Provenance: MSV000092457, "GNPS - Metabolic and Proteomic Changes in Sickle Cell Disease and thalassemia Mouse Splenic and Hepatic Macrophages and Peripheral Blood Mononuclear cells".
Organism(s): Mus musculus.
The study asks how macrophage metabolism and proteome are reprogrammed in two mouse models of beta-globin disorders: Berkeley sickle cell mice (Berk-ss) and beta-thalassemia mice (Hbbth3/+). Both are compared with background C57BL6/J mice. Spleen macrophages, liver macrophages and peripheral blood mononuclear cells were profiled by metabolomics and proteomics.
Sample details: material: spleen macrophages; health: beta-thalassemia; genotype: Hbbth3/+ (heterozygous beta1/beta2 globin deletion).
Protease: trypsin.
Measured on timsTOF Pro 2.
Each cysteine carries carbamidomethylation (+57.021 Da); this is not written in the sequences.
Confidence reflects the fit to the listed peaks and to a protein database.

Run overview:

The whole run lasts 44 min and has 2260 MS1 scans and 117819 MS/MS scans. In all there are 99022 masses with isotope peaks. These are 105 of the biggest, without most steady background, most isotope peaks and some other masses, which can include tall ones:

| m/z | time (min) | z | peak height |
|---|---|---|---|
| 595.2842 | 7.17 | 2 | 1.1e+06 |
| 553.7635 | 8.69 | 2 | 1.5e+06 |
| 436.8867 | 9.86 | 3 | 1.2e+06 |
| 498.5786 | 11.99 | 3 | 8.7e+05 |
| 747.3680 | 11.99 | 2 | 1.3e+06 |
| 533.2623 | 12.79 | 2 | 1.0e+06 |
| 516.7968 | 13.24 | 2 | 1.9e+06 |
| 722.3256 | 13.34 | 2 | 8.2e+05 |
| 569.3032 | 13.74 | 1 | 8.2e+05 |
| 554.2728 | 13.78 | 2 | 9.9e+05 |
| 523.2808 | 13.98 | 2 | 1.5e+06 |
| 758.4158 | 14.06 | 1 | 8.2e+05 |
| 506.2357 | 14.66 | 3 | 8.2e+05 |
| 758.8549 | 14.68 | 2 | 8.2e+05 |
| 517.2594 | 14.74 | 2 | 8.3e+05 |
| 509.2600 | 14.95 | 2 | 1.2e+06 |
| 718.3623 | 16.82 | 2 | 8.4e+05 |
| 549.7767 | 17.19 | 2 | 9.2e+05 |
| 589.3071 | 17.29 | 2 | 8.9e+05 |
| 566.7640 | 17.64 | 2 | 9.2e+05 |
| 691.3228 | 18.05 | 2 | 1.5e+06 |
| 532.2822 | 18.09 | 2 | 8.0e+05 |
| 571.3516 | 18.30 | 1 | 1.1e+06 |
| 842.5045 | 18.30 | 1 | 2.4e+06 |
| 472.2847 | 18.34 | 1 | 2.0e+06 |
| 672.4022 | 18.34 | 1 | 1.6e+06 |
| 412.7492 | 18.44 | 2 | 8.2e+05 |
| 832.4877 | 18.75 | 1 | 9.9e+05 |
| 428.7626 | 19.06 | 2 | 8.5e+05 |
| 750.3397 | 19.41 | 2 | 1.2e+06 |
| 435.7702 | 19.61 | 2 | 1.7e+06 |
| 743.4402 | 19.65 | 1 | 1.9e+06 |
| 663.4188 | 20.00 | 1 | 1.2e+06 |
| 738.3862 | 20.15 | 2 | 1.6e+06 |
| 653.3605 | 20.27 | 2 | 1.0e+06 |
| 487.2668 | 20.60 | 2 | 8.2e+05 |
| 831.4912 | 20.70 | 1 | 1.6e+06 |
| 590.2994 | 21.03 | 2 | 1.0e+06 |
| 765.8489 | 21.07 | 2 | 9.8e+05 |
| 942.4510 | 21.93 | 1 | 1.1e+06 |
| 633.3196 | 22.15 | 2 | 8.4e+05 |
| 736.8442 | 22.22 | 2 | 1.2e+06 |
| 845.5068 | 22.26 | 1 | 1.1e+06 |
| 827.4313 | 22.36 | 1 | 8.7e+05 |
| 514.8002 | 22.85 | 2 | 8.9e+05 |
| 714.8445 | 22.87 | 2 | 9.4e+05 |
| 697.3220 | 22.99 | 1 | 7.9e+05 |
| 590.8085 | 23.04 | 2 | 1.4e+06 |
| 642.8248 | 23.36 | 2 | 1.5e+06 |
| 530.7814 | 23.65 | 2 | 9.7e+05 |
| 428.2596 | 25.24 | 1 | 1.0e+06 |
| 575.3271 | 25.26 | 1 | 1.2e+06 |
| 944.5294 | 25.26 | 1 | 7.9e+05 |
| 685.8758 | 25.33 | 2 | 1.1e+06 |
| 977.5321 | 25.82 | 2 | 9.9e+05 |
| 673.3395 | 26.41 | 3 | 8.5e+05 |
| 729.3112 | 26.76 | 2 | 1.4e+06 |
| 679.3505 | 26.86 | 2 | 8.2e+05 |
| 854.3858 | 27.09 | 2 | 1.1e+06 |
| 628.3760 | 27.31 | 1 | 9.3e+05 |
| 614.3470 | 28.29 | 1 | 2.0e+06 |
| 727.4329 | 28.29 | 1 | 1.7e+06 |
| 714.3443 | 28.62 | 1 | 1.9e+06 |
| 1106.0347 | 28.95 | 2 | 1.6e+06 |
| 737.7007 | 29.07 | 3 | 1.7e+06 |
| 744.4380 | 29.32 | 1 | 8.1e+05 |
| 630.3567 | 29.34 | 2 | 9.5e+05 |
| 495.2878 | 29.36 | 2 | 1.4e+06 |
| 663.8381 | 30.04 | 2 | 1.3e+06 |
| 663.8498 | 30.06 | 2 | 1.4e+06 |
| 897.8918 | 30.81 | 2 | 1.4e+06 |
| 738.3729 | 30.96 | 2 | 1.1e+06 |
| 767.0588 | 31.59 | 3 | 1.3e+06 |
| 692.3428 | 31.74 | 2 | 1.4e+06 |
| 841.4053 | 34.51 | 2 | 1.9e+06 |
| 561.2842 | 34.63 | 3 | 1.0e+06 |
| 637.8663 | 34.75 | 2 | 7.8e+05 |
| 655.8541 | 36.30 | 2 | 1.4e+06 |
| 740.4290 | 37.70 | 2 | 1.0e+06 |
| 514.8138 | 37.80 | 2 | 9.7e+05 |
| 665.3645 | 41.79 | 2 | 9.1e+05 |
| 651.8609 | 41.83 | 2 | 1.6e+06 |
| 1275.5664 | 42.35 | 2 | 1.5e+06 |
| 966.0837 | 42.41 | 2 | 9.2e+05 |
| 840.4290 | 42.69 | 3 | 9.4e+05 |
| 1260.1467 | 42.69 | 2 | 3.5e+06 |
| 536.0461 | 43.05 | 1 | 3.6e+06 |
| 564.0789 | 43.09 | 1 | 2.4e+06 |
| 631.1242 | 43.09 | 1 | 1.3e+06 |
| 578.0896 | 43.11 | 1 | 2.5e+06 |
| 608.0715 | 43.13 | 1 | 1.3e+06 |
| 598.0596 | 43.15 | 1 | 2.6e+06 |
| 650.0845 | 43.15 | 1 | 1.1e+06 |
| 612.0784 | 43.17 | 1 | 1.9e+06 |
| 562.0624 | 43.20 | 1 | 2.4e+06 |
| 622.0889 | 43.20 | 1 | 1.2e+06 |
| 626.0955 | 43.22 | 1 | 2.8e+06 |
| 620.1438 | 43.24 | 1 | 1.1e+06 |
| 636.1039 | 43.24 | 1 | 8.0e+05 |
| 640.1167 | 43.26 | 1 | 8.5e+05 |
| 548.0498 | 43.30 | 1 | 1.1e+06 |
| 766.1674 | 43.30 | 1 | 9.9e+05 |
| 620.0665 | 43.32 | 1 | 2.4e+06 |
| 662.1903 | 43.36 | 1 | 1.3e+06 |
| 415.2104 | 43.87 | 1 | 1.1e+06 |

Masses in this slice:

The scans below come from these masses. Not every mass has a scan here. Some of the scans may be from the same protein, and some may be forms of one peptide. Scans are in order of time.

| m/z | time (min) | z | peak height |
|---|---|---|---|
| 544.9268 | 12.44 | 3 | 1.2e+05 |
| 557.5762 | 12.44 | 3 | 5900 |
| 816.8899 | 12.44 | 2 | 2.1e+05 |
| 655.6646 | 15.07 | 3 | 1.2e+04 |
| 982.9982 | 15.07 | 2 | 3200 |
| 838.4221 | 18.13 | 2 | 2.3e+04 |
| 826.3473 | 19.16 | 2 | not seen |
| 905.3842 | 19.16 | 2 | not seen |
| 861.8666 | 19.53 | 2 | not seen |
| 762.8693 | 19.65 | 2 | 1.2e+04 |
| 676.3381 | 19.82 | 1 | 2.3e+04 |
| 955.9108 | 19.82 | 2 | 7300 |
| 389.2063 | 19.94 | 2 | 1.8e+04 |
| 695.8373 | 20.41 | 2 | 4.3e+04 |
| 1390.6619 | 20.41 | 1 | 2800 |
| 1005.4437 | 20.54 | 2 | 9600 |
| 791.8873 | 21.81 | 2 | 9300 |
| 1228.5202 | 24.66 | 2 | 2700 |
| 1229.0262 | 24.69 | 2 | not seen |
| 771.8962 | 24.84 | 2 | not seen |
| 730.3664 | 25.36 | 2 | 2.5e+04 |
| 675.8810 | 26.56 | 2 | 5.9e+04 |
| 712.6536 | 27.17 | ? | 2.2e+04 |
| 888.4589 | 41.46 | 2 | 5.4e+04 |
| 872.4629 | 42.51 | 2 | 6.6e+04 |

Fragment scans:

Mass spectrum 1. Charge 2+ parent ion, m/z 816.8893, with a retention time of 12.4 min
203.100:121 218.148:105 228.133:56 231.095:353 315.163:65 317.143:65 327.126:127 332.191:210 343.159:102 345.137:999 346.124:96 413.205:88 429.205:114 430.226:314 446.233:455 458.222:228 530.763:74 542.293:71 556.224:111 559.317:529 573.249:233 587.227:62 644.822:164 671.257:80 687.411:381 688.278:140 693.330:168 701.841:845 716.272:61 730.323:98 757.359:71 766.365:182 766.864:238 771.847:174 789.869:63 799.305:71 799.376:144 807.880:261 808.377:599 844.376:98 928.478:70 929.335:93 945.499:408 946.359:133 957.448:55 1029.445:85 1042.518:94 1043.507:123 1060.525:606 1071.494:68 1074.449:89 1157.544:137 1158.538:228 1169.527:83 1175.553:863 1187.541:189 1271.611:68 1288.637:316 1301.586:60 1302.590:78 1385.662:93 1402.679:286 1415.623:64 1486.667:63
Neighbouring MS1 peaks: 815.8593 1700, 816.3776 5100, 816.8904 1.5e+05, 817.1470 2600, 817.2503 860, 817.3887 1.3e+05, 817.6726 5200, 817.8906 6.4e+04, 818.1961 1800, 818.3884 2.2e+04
Identified fragments:
a2: 203.100
y2: 218.148
internal-NL: 228.133
b2: 231.095
y3-NH3: 315.163
a3: 317.143
b3-H2O: 327.126
y3: 332.191
internal-NLD: 343.159
b3: 345.137
y4-NH3: 429.205
a4: 430.226
y4: 446.233
b4: 458.222
y9^2: 530.763
y5-NH3: 542.293
b5-NH3: 556.224
y5: 559.317
b5: 573.249
y11^2: 644.822
b6-NH3: 671.257
y6: 687.411
b6: 688.278
y12-NH3^2: 693.330
y12^2: 701.841
y13-H2O^2: 757.359
y13^2: 766.365
y13^2 isotope: 766.864
b7-H2O: 799.305
precursor-H2O^2: 807.880
precursor-NH3^2: 808.377
y8-NH3: 928.478
b8-NH3: 929.335
y8: 945.499
b8: 946.359
y9-H2O: 1042.518
y9-NH3: 1043.507
y9: 1060.525
b9: 1074.449
y10-H2O: 1157.544
y10-NH3: 1158.538
b10-H2O: 1169.527
y10: 1175.553
b10: 1187.541
y11-NH3: 1271.611
y11: 1288.637
b11: 1301.586
b11 isotope: 1302.590
y12-NH3: 1385.662
y12: 1402.679
b12: 1415.623
b13: 1486.667
Leading candidate: TENLDDEEKLNNAK, probability 99%

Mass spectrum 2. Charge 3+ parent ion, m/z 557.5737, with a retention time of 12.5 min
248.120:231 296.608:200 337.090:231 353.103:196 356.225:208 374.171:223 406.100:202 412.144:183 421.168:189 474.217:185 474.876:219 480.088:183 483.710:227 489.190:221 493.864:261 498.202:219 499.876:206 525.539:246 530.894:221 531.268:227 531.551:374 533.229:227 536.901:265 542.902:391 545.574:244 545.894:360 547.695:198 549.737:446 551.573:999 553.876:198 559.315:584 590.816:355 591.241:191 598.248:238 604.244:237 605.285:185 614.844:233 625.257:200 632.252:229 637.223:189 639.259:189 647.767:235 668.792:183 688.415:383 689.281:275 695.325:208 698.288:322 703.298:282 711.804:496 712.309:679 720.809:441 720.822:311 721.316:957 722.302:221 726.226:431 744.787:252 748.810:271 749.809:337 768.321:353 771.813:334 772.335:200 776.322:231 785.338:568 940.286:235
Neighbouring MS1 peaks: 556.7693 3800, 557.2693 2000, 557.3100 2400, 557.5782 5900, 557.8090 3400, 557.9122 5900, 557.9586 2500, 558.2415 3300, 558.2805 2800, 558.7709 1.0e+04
Identified fragments:
b9-H2O^2: 547.695
y9^2: 549.737
precursor-H2O^3: 551.573
y5: 559.315
y10-H2O^2: 598.248
b10-H2O^2: 604.244
y12-H2O^2: 711.804
y12-NH3^2: 712.309
y12^2: 720.822
b6: 726.226
y13-H2O^2: 776.322
y13^2: 785.338
Leading candidate: TENLDDEEKLNNAK plus a calcium ion in place of two protons (+37.947 Da), site not determined, probability 40%

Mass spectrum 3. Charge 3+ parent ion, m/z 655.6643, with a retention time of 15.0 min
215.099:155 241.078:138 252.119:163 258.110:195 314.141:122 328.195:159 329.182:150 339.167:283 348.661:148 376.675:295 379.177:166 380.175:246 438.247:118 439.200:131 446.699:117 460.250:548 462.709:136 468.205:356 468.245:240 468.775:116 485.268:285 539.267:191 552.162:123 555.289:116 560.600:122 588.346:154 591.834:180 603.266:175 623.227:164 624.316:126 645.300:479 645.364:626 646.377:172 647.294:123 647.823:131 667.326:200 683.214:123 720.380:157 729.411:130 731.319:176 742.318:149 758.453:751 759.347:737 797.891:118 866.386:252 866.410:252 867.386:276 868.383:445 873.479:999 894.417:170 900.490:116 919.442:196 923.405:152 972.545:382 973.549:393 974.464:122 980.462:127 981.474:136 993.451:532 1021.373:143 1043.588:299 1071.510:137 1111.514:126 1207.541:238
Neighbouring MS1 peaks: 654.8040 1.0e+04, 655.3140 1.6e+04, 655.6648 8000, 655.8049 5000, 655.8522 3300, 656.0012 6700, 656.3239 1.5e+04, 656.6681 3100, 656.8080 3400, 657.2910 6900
Identified fragments:
y3-H2O: 328.195
y3-NH3: 329.182
b6^2: 380.175
y4: 460.250
b4-NH3: 468.245
b4: 485.268
y5: 588.346
b5: 645.300
y6: 645.364
b6-NH3: 742.318
y7: 758.453
b6: 759.347
y14^2: 797.891
y8: 873.479
y9: 972.545
y9 isotope: 973.549
b8: 993.451
y10: 1043.588
b10: 1207.541
Leading candidate: KLENCNYAVDLGKNQAK, probability 99%

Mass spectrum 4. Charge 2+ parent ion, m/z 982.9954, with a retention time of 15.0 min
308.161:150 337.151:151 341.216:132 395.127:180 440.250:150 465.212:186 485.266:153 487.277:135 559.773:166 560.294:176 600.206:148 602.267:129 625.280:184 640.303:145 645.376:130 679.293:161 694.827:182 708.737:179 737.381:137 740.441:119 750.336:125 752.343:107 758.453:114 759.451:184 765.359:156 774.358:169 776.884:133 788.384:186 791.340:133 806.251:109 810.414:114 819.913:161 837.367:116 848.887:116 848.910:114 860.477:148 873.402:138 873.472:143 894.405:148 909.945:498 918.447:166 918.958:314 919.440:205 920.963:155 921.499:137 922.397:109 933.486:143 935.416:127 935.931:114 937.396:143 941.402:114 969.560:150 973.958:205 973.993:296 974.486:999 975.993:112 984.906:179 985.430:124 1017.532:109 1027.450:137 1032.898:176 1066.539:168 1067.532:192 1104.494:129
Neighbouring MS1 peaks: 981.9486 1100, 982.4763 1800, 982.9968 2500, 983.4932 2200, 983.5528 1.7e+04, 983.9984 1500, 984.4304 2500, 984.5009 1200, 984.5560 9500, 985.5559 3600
Same neutral mass as scan 3, in a different charge state and at about the same time. Shared peaks include scan 3's b4, y6, y7 and y8.
Identified fragments:
b4: 485.266
y6: 645.376
y7: 758.453
y8: 873.472
b16^2: 909.945
y16^2: 918.958
b7: 922.397
precursor-H2O^2: 973.993
precursor-NH3^2: 974.486
Leading candidate: KLENCNYAVDLGKNQAK, probability 90%

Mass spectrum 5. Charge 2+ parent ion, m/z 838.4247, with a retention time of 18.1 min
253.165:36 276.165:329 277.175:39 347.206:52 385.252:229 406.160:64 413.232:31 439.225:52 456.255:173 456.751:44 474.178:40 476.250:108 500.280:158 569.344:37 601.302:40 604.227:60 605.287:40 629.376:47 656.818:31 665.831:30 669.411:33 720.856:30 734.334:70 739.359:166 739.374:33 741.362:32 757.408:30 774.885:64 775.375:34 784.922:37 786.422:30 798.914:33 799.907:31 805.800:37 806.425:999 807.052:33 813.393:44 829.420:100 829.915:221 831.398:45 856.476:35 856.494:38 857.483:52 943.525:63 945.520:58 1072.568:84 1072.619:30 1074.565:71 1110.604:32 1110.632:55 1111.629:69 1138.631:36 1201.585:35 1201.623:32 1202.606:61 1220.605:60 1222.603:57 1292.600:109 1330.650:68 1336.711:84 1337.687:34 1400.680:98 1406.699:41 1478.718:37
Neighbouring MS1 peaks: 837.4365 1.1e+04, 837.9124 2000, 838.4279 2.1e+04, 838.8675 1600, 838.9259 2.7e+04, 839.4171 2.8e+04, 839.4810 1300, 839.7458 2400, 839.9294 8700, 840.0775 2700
Identified fragments:
b2-NH3: 253.165
y2: 276.165
b4-NH3: 439.225
b4: 456.255
b5: 569.344
precursor-CH4SO^2: 806.425
precursor-H2O^2: 829.420
precursor-NH3^2: 829.915
a10: 1110.632
a10 isotope: 1111.629
b10: 1138.631
y10-H2O: 1202.606
y10: 1220.605
b12: 1400.680
Leading candidate: IRADIVENQVM[+15.9949]DTR, probability 90%
Another precursor seems to contribute: KAFEEESVEKDIPR (2+, m/z 838.93): b3 347.206, b4 476.250, y4 500.280, b6 734.334, y7 856.494, y8 943.525, y9 1072.568, b11 1292.600, y11 1330.650

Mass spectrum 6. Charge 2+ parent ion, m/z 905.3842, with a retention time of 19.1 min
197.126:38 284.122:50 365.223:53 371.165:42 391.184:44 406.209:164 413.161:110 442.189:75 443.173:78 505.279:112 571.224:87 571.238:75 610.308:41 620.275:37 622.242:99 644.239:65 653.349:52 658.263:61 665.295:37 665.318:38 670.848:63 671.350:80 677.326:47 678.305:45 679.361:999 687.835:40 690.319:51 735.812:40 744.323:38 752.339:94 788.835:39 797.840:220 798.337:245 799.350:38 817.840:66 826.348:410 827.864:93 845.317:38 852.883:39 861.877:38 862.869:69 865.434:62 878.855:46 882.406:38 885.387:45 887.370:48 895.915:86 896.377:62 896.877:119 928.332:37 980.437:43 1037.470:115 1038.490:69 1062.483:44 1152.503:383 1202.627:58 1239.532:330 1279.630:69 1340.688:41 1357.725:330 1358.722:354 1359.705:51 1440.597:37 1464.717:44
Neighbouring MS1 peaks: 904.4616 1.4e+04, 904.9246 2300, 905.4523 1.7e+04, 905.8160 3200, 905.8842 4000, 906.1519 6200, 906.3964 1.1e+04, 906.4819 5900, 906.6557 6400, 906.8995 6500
Identified fragments:
internal-GPE: 284.122
y3: 406.209
b5: 442.189
internal-PEES: 443.173
y4: 505.279
b6: 571.238
y11^2: 620.275
b7: 658.263
y5: 665.318
y6: 752.339
y14-H2O^2: 788.835
y14^2: 797.840
y14^2 isotope: 798.337
y15-NH3^2: 817.840
y15^2: 826.348
y16^2: 861.877
y7: 865.434
precursor-H2O^2: 896.377
precursor-NH3^2: 896.877
y8: 980.437
y9: 1037.470
y10: 1152.503
y11: 1239.532
Leading candidate: SAGPEESDGDLSCVCVK, probability 99%

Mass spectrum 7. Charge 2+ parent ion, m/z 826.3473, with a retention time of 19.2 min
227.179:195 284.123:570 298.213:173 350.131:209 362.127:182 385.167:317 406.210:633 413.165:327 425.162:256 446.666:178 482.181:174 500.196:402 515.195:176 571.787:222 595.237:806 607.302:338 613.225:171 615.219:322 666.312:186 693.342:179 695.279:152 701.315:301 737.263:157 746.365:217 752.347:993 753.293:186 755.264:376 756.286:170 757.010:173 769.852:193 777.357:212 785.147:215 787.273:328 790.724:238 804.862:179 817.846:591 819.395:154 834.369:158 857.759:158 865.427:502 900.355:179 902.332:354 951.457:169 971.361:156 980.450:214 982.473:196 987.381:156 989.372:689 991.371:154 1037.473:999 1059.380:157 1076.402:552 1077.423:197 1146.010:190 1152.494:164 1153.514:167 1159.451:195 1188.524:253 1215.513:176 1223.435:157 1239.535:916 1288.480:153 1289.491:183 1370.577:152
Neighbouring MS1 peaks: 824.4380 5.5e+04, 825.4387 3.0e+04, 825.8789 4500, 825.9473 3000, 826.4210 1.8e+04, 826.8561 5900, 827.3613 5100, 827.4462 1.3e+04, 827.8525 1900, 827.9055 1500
Relative to scan 6, this peptide measures about 158.07 Da lighter. The peaks in common include that scan's y3, y6, y7, y8, y9, y10 and y11. Moved by the same mass: that scan's b5 to 284.123 (b3 here), b6 to 413.165 (b4 here), b7 to 500.196 (b5 here).
Identified fragments:
b3: 284.123
a4: 385.167
y3: 406.210
b4: 413.165
b5-H2O: 482.181
b5: 500.196
b6: 615.219
y6: 752.347
b8: 787.273
precursor-NH3^2: 817.846
y7: 865.427
b9: 900.355
y8: 980.450
b10: 987.381
y9: 1037.473
y10: 1152.494
y11: 1239.535
Leading candidate: GPEESDGDLSCVCVK, probability 99%

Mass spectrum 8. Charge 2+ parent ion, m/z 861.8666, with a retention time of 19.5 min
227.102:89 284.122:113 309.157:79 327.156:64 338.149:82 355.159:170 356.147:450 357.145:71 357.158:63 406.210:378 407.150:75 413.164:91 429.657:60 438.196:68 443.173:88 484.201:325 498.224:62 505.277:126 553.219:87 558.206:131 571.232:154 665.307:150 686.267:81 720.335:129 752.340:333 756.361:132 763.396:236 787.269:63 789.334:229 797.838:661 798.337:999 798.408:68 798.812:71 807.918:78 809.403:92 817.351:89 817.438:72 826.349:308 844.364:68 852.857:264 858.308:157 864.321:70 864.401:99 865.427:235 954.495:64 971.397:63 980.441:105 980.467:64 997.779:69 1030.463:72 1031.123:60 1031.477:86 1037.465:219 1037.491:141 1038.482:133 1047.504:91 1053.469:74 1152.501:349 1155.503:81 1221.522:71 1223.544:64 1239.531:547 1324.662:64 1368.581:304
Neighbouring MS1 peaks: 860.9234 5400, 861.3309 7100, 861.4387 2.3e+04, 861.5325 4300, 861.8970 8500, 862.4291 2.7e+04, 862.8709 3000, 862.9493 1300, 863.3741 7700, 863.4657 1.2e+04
Against scan 7, the neutral mass is about 71.04 Da heavier. The peaks in common include scan 7's y3, y6, y7, y8, y9, y10 and y11. Moved by the same mass: that scan's b3 to 355.159 (b4 here), b4 to 484.201 (b5 here), b5 to 571.232 (b6 here), b6 to 686.267 (b7 here), b8 to 858.308 (b9 here).
Identified fragments:
internal-PE: 227.102
internal-GPE: 284.122
b4: 355.159
internal-PEE: 356.147
y3: 406.210
internal-GPEE: 413.164
internal-PEES: 443.173
b5: 484.201
y4: 505.277
b6-H2O: 553.219
internal-PEESD: 558.206
b6: 571.232
y5: 665.307
b7: 686.267
y6: 752.340
y14-NH3^2: 789.334
y14^2: 797.838
y14^2 isotope: 798.337
y15-H2O^2: 817.351
y15^2: 826.349
precursor-H2O^2: 852.857
b9: 858.308
y7: 865.427
b10: 971.397
y8: 980.467
y9: 1037.465
y10: 1152.501
y11-H2O: 1221.522
y11: 1239.531
y12: 1368.581
Leading candidate: AGPEESDGDLSCVCVK, probability 99%

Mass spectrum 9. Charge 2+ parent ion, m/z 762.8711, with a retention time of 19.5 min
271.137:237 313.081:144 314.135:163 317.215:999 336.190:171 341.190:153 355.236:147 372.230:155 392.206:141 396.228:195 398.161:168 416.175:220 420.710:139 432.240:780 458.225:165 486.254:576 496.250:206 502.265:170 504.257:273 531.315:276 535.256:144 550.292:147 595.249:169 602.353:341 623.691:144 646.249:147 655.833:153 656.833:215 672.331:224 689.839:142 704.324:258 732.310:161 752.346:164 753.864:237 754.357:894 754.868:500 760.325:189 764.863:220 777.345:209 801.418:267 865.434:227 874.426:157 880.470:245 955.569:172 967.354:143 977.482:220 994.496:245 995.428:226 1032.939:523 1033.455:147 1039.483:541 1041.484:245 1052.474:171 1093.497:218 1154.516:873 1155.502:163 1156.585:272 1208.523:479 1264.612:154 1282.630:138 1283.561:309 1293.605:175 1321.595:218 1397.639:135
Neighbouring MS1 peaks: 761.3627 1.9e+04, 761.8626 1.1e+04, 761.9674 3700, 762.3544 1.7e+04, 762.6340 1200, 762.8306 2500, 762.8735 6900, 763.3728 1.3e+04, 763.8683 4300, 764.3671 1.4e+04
Identified fragments:
y3: 317.215
y4: 432.240
b4: 486.254
y5: 531.315
y6: 602.353
precursor-H2O^2: 753.864
precursor-NH3^2: 754.357
b6: 760.325
y9: 1039.483
b9: 1093.497
y10: 1154.516
b10: 1208.523
y11: 1283.561
a11: 1293.605
b11: 1321.595
Leading candidate: KLEN[+0.9840]CNYAVDLGK, probability 99%

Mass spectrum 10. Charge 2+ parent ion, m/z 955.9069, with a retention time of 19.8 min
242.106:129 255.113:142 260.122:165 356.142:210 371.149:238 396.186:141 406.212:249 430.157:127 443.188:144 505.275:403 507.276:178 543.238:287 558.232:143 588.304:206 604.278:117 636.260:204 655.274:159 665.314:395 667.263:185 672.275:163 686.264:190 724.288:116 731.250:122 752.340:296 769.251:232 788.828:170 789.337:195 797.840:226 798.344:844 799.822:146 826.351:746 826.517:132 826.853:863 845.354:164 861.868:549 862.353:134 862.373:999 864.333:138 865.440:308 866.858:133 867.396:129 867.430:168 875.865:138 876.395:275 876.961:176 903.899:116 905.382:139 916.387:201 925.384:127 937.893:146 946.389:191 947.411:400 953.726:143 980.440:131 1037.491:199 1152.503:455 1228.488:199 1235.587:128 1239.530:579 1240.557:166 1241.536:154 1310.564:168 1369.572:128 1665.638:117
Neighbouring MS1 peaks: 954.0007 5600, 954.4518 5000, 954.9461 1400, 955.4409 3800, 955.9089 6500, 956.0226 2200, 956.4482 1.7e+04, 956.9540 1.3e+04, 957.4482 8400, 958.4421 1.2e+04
Compared with scan 6, this peptide measures about 101.05 Da heavier. Recurring here: that scan's y7, y8, y9, y10, y11, y14^2, y15^2 and y16^2. Moved by the same mass: that scan's b5 to 543.238 (b6 here), b6 to 672.275 (b7 here).
Identified fragments:
b3: 260.122
internal-PEE: 356.142
b5-H2O: 396.186
y3: 406.212
y4: 505.275
b6: 543.238
y5: 665.314
b7: 672.275
y6: 752.340
y14-H2O^2: 788.828
y14-NH3^2: 789.337
y14^2: 797.840
y15^2: 826.351
y15^2 isotope: 826.853
y16^2: 861.868
y16^2 isotope: 862.373
y7: 865.440
y17^2: 905.382
precursor-NH3^2: 947.411
y8: 980.440
y9: 1037.491
y10: 1152.503
b13-H2O: 1228.488
y11: 1239.530
b16: 1665.638
Leading candidate: TSAGPEESDGDLSCVCVK, probability 99%

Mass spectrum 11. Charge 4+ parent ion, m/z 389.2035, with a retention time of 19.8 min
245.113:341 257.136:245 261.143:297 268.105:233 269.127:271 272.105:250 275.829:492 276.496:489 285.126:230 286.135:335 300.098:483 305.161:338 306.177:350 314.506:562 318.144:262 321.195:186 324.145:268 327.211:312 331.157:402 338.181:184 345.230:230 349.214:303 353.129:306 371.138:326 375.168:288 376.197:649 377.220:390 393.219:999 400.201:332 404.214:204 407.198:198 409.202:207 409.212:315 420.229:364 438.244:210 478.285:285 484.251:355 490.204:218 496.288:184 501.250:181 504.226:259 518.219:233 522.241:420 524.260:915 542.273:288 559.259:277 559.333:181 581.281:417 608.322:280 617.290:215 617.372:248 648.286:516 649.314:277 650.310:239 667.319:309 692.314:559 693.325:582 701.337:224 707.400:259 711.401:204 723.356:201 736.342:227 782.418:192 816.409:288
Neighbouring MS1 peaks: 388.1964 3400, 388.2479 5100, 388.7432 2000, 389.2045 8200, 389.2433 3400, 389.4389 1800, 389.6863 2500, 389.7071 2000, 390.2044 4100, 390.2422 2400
Identified fragments: no assignments
Leading candidate: no reliable match

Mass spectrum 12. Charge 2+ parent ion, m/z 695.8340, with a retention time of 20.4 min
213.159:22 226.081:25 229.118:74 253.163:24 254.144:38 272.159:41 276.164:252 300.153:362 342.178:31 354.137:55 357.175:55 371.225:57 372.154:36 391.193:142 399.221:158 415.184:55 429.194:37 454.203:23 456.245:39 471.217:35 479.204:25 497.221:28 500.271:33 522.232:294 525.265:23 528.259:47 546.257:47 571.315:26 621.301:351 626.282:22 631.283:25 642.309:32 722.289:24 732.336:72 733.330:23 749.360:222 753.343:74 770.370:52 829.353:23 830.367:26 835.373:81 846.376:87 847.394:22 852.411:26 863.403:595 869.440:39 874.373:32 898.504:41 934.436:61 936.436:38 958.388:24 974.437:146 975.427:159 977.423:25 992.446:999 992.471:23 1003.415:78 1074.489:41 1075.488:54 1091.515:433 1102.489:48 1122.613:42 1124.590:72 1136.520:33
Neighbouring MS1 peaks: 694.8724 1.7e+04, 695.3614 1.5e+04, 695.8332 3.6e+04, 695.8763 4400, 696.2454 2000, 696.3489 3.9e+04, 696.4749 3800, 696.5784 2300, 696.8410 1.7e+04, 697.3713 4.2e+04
Identified fragments:
internal-IV: 213.159
internal-DI: 229.118
a3: 272.159
y2: 276.164
b3: 300.153
internal-NQV: 342.178
a4: 371.225
y3: 391.193
b4: 399.221
internal-IVEN: 456.245
internal-VENQ: 471.217
a5: 500.271
y4: 522.232
b5: 528.259
y9^2: 546.257
y5: 621.301
b6: 642.309
y6-NH3: 732.336
y6: 749.360
b7-NH3: 753.343
b7: 770.370
y7-NH3: 846.376
b8-NH3: 852.411
y7: 863.403
b8: 869.440
y8-H2O: 974.437
y8-NH3: 975.427
y8: 992.446
y9-NH3: 1074.489
y9-NH3 isotope: 1075.488
y9: 1091.515
Leading candidate: ADIVENQVMDTR, probability 99%

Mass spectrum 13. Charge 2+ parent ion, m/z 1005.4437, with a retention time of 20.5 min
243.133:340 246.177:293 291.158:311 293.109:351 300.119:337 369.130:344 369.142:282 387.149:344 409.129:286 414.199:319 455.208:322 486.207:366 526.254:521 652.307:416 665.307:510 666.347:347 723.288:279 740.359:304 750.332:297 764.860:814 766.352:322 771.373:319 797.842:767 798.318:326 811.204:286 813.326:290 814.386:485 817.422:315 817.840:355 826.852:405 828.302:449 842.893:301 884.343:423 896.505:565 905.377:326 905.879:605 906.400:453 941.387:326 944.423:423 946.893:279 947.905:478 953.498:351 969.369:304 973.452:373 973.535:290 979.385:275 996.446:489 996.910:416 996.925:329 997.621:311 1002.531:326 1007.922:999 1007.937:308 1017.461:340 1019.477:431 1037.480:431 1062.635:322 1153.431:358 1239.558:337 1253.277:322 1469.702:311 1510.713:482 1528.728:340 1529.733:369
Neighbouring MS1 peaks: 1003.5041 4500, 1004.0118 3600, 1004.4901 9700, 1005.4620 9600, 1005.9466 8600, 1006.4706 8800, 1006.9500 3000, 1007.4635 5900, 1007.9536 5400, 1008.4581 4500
Against scan 10, this peptide measures about 99.07 Da heavier. Recurring here: that scan's y5, y9, y14^2 and y17^2.
Identified fragments:
y2: 246.177
y5: 665.307
y14^2: 797.842
y15-NH3^2: 817.840
y17^2: 905.377
y17^2 isotope: 905.879
y18-H2O^2: 946.893
precursor-H2O^2: 996.446
precursor-NH3^2: 996.925
y9-H2O: 1019.477
y9: 1037.480
y11: 1239.558
Leading candidate: VTSAGPEESDGDLSCVCVK, probability 50%

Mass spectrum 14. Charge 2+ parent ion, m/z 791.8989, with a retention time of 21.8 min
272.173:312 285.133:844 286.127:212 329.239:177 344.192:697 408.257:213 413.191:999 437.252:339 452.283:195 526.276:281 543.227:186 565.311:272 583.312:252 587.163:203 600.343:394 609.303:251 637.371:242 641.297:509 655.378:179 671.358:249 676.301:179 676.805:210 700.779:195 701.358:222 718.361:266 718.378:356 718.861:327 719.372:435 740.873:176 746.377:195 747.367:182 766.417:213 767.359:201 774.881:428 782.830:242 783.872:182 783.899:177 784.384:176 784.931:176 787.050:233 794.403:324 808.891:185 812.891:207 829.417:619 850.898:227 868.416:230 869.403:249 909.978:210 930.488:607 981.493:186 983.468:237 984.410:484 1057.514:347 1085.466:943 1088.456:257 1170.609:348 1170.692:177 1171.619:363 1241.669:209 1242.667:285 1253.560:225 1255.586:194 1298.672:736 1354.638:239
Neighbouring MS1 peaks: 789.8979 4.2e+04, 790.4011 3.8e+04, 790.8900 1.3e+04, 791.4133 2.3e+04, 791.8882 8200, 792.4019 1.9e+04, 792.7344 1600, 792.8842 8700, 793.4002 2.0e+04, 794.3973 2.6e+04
Identified fragments:
b2: 285.133
b3: 413.191
b4: 526.276
y5-NH3: 583.312
y5: 600.343
b5: 641.297
y12^2: 718.361
y12^2 isotope: 718.861
y7: 829.417
b7: 869.403
b8: 983.468
y9: 1057.514
y10: 1170.609
y10 isotope: 1171.619
y11: 1298.672
Leading candidate: FHQLDIDNPQSIR, probability 99%

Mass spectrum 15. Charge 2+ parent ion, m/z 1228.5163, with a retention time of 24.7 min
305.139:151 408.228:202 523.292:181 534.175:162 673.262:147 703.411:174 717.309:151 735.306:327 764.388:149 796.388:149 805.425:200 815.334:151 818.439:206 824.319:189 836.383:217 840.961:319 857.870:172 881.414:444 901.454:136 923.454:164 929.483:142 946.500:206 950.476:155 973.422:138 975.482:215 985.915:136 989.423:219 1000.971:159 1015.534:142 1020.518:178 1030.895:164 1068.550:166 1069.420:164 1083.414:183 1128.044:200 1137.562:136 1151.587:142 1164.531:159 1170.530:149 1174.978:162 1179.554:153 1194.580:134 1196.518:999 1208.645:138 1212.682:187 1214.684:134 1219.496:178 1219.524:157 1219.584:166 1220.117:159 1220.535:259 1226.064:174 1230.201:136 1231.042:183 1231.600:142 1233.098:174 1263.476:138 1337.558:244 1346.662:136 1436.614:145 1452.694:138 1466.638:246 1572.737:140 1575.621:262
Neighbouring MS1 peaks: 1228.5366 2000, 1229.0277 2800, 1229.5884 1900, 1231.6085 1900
Identified fragments:
y4: 523.292
y7: 881.414
y10: 1194.580
precursor-CH4SO^2: 1196.518
precursor-H2O^2: 1219.524
b14: 1575.621
Leading candidate: [-17.0265]-QGDQYSCM[+15.9949]VGHEALPM[+15.9949]NFTQK, probability 60%

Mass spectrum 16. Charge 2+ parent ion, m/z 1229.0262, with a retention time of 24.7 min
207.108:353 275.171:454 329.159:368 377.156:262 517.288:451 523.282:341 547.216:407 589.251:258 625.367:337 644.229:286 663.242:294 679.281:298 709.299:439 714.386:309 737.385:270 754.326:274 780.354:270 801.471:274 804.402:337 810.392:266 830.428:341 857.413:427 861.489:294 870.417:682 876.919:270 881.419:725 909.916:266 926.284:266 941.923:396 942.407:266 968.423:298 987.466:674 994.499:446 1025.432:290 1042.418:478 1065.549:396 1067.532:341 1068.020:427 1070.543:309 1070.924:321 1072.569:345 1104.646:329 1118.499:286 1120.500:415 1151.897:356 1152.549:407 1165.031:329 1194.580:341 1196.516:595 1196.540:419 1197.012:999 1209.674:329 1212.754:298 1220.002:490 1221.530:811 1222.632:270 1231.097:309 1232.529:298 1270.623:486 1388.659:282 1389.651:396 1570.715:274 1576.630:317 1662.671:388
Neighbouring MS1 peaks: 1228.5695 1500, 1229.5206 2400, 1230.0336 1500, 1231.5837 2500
Identified fragments:
y2: 275.171
y4: 523.282
y7: 881.419
y8: 994.499
y9: 1065.549
y10: 1194.580
y12: 1388.659
y12 isotope: 1389.651
b14: 1576.630
Leading candidate: QGDQYSCMVGHEALPM[+15.9949]NFTQK, probability 90%

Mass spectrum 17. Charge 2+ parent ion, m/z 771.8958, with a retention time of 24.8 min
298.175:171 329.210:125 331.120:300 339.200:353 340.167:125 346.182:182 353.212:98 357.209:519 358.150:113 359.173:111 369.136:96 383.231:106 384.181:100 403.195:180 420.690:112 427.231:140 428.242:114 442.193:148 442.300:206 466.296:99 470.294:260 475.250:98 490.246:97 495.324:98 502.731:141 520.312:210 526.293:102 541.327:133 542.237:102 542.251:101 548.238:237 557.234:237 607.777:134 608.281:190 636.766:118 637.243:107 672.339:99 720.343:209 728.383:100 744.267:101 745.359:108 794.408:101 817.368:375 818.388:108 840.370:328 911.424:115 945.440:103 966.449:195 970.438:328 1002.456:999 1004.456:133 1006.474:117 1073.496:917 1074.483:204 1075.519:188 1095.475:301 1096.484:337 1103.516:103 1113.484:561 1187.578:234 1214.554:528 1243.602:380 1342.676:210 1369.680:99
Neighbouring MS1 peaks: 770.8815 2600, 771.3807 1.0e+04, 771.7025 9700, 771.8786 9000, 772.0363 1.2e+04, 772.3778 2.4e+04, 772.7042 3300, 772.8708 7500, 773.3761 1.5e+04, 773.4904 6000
Identified fragments:
b4-H2O: 339.200
y3: 346.182
b4: 357.209
a5: 442.300
b5: 470.294
b6: 541.327
y14^2: 728.383
y7: 817.368
y8: 945.440
y9: 1002.456
y10: 1073.496
y12: 1243.602
y13: 1342.676
Leading candidate: SLVGIAGQDLNEGNR, probability 99%

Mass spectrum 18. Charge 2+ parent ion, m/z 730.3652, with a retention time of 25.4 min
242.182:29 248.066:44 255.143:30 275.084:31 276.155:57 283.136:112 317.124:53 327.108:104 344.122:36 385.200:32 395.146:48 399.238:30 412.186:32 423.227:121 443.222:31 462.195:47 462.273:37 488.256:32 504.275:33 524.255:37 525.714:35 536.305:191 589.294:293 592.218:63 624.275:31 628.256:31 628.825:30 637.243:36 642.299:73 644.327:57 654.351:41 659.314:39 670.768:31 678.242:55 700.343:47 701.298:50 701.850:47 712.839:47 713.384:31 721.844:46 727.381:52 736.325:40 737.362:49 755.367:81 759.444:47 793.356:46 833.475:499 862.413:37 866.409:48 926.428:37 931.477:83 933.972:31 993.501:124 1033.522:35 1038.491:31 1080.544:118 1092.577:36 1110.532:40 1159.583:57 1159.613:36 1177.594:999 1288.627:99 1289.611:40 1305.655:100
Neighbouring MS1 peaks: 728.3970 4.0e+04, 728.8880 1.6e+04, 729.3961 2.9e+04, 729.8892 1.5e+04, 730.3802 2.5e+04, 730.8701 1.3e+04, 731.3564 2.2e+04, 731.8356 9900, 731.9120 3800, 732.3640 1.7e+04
Identified fragments:
a3: 255.143
y2: 276.155
b3: 283.136
y3: 423.227
y8-H2O^2: 488.256
y4: 536.305
y10^2: 589.294
y11-H2O^2: 644.327
y12^2: 701.850
precursor-NH3^2: 721.844
y7: 833.475
y8: 993.501
y9: 1080.544
y10-H2O: 1159.583
y10: 1177.594
y11-NH3: 1288.627
y11: 1305.655
Leading candidate: GPQPSCPTVLFEK, probability 99%

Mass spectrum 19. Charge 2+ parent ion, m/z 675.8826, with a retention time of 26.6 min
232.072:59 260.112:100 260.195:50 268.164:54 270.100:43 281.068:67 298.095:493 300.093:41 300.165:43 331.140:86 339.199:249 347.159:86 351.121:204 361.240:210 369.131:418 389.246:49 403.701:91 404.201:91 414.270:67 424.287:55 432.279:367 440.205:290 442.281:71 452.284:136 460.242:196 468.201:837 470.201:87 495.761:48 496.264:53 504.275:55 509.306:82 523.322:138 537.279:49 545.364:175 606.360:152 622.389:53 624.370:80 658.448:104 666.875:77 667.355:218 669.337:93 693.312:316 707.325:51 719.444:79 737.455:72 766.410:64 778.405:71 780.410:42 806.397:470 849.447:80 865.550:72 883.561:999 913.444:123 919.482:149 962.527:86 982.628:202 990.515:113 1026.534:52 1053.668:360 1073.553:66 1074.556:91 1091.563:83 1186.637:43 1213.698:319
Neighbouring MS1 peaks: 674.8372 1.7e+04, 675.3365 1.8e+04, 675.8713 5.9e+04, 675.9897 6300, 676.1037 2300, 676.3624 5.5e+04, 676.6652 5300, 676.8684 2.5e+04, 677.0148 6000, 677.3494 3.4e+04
Identified fragments:
internal-CA: 232.072
y2: 260.195
internal-AVP: 268.164
a2: 270.100
b2: 298.095
internal-CAV: 331.140
internal-PQL: 339.199
b6^2: 347.159
b3-H2O: 351.121
y3: 361.240
b3: 369.131
b7^2: 403.701
b7^2 isotope: 404.201
y4-H2O: 414.270
y4: 432.279
a4: 440.205
y8^2: 442.281
internal-PQLI: 452.284
b8^2: 460.242
b4: 468.201
b9^2: 495.761
b9^2 isotope: 496.264
internal-PQLIA: 523.322
b10-H2O^2: 537.279
y5: 545.364
internal-PQLIAT: 624.370
y6: 658.448
precursor-H2O^2: 666.875
b6: 693.312
a7: 778.405
b7: 806.397
y8-H2O: 865.550
y8: 883.561
b8: 919.482
a9: 962.527
y9: 982.628
b9: 990.515
y10: 1053.668
b10-H2O: 1073.553
b10: 1091.563
b11-H2O: 1186.637
y11: 1213.698
Leading candidate: HCAVPQLIATLK, probability 99%

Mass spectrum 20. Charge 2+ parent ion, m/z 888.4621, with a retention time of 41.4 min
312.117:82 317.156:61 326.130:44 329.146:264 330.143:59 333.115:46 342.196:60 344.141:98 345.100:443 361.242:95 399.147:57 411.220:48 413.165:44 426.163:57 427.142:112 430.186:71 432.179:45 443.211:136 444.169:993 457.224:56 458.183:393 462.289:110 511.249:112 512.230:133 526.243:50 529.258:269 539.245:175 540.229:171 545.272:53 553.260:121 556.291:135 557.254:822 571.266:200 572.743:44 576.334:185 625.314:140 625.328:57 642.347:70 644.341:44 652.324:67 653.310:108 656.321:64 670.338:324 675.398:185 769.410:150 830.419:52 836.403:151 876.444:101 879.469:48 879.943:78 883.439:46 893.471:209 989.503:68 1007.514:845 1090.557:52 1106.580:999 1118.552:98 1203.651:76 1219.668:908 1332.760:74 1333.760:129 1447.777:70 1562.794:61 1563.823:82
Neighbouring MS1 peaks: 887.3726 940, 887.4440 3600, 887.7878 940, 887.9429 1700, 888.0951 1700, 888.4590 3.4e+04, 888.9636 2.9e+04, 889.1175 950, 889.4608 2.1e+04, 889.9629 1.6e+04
Identified fragments:
b3-NH3: 312.117
b3: 329.146
y3: 361.242
b4-H2O: 426.163
b4-NH3: 427.142
b4: 444.169
internal-NDDI: 458.183
y4: 462.289
a5: 529.258
b5-H2O: 539.245
b5-NH3: 540.229
y9-NH3^2: 545.272
b5: 557.254
y5: 576.334
a6: 642.347
b6-H2O: 652.324
b6-NH3: 653.310
b6: 670.338
y6: 675.398
b7: 769.410
y14-NH3^2: 830.419
y7-NH3: 876.444
precursor-H2O^2: 879.469
precursor-NH3^2: 879.943
b8: 883.439
y7: 893.471
y8-H2O: 989.503
y8: 1007.514
y9: 1106.580
y10: 1219.668
y11: 1332.760
y12: 1447.777
y13: 1562.794
Leading candidate: VNDDIIVNW[+31.9898]VNTTLK, probability 85%

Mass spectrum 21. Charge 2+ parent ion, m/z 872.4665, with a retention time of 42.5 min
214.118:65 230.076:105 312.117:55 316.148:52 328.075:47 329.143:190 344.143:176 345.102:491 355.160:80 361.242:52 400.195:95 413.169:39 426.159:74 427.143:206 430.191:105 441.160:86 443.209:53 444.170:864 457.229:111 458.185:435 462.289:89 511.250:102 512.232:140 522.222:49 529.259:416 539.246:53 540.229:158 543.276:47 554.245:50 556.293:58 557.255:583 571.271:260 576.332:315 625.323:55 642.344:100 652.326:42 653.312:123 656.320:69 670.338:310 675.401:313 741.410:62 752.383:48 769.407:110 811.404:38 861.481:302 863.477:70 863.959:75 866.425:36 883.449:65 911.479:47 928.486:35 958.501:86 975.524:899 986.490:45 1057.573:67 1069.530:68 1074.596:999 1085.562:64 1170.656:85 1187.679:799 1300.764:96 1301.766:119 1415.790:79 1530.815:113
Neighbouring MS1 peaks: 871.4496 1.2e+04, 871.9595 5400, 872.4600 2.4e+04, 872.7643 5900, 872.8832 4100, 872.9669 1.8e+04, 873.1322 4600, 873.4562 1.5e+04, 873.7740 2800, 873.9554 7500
Compared with scan 20, the neutral mass is about 31.99 Da lighter. Recurring here: scan 20's b5, b6, b7, b8, y3, y4, y5 and y6. Shifted by that mass: scan 20's y7 to 861.481, y8 to 975.524, y9 to 1074.596, y10 to 1187.679, y11 to 1300.764.
Identified fragments:
b2: 214.118
internal-ND: 230.076
b3-NH3: 312.117
b3: 329.143
internal-DDI: 344.143
internal-NDD: 345.102
y3: 361.242
internal-VNW: 400.195
b4-H2O: 426.159
b4-NH3: 427.143
b4: 444.170
internal-DDII: 457.229
internal-NDDI: 458.185
y4: 462.289
a5: 529.259
b5-H2O: 539.246
b5-NH3: 540.229
b5: 557.255
y5: 576.332
a6: 642.344
b6-H2O: 652.326
b6-NH3: 653.312
b6: 670.338
y6: 675.401
a7: 741.410
b7-NH3: 752.383
b7: 769.407
y7: 861.481
precursor-NH3^2: 863.959
b8-NH3: 866.425
b8: 883.449
y8-NH3: 958.501
y8: 975.524
y9-NH3: 1057.573
b9: 1069.530
y9: 1074.596
y10-NH3: 1170.656
y10: 1187.679
y11: 1300.764
y11 isotope: 1301.766
y12: 1415.790
y13: 1530.815
Leading candidate: VNDDIIVNWVNTTLK, probability 95%

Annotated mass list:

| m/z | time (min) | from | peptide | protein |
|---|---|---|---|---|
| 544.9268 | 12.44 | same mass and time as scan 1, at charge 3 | TENLDDEEKLNNAK | Lcp1 |
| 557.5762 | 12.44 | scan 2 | TENLDDEEKLNNAK, carrying a calcium ion in place of two protons (+37.947 Da) at an undetermined site (only a guess) | Lcp1, if the peptide is right |
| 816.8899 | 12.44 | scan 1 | TENLDDEEKLNNAK | Lcp1 |
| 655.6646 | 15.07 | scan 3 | KLENCNYAVDLGKNQAK | Lcp1 |
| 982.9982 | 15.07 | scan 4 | KLENCNYAVDLGKNQAK | Lcp1 |
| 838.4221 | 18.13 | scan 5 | IRADIVENQVM[+15.9949]DTR | Gstm1 |
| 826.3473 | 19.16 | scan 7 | GPEESDGDLSCVCVK | Pf4 |
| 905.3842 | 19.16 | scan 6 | SAGPEESDGDLSCVCVK | Pf4 |
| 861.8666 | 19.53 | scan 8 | AGPEESDGDLSCVCVK | Pf4 |
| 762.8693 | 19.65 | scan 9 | KLEN[+0.9840]CNYAVDLGK | Lcp1 |
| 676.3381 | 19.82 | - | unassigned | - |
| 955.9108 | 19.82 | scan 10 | TSAGPEESDGDLSCVCVK | Pf4 |
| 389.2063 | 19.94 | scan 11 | unassigned | - |
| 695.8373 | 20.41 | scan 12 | ADIVENQVMDTR | Gstm1 |
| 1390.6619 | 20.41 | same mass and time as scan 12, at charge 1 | ADIVENQVMDTR | Gstm1 |
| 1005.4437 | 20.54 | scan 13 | VTSAGPEESDGDLSCVCVK (uncertain) | Pf4, if the peptide is right |
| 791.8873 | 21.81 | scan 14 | FHQLDIDNPQSIR | Cbr1 |
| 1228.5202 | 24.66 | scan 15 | [-17.0265]-QGDQYSCM[+15.9949]VGHEALPM[+15.9949]NFTQK (uncertain) | Igh, if the peptide is right |
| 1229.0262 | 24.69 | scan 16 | QGDQYSCMVGHEALPM[+15.9949]NFTQK | Igh |
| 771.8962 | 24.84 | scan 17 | SLVGIAGQDLNEGNR | Lcp1 |
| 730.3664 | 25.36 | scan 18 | GPQPSCPTVLFEK | Map1s |
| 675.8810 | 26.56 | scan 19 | HCAVPQLIATLK | Pf4 |
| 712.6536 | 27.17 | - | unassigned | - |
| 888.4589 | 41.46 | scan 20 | VNDDIIVNW[+31.9898]VNTTLK | Lcp1 |
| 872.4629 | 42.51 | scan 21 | VNDDIIVNWVNTTLK | Lcp1 |

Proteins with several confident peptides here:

- Scans 1, 3, 4, 9, 17, 20 and 21: 5 peptides of Plastin-2 (Lcp1, Q61233). These scans cover residues 456-472, 474-488, 516-530 and 571-584 of its 627 residues. Scan 2 may belong here too.
- Scans 5 and 12: 2 peptides of Glutathione S-transferase Mu 1 (Gstm1, P10649). These scans cover residues 95-108 of its 218 residues.
- Scans 6, 7, 8, 10 and 19: 5 peptides of Platelet factor 4 (Pf4, Q9Z126). These scans cover residues 31-48 and 70-81 of its 105 residues. Scan 13 may belong here too.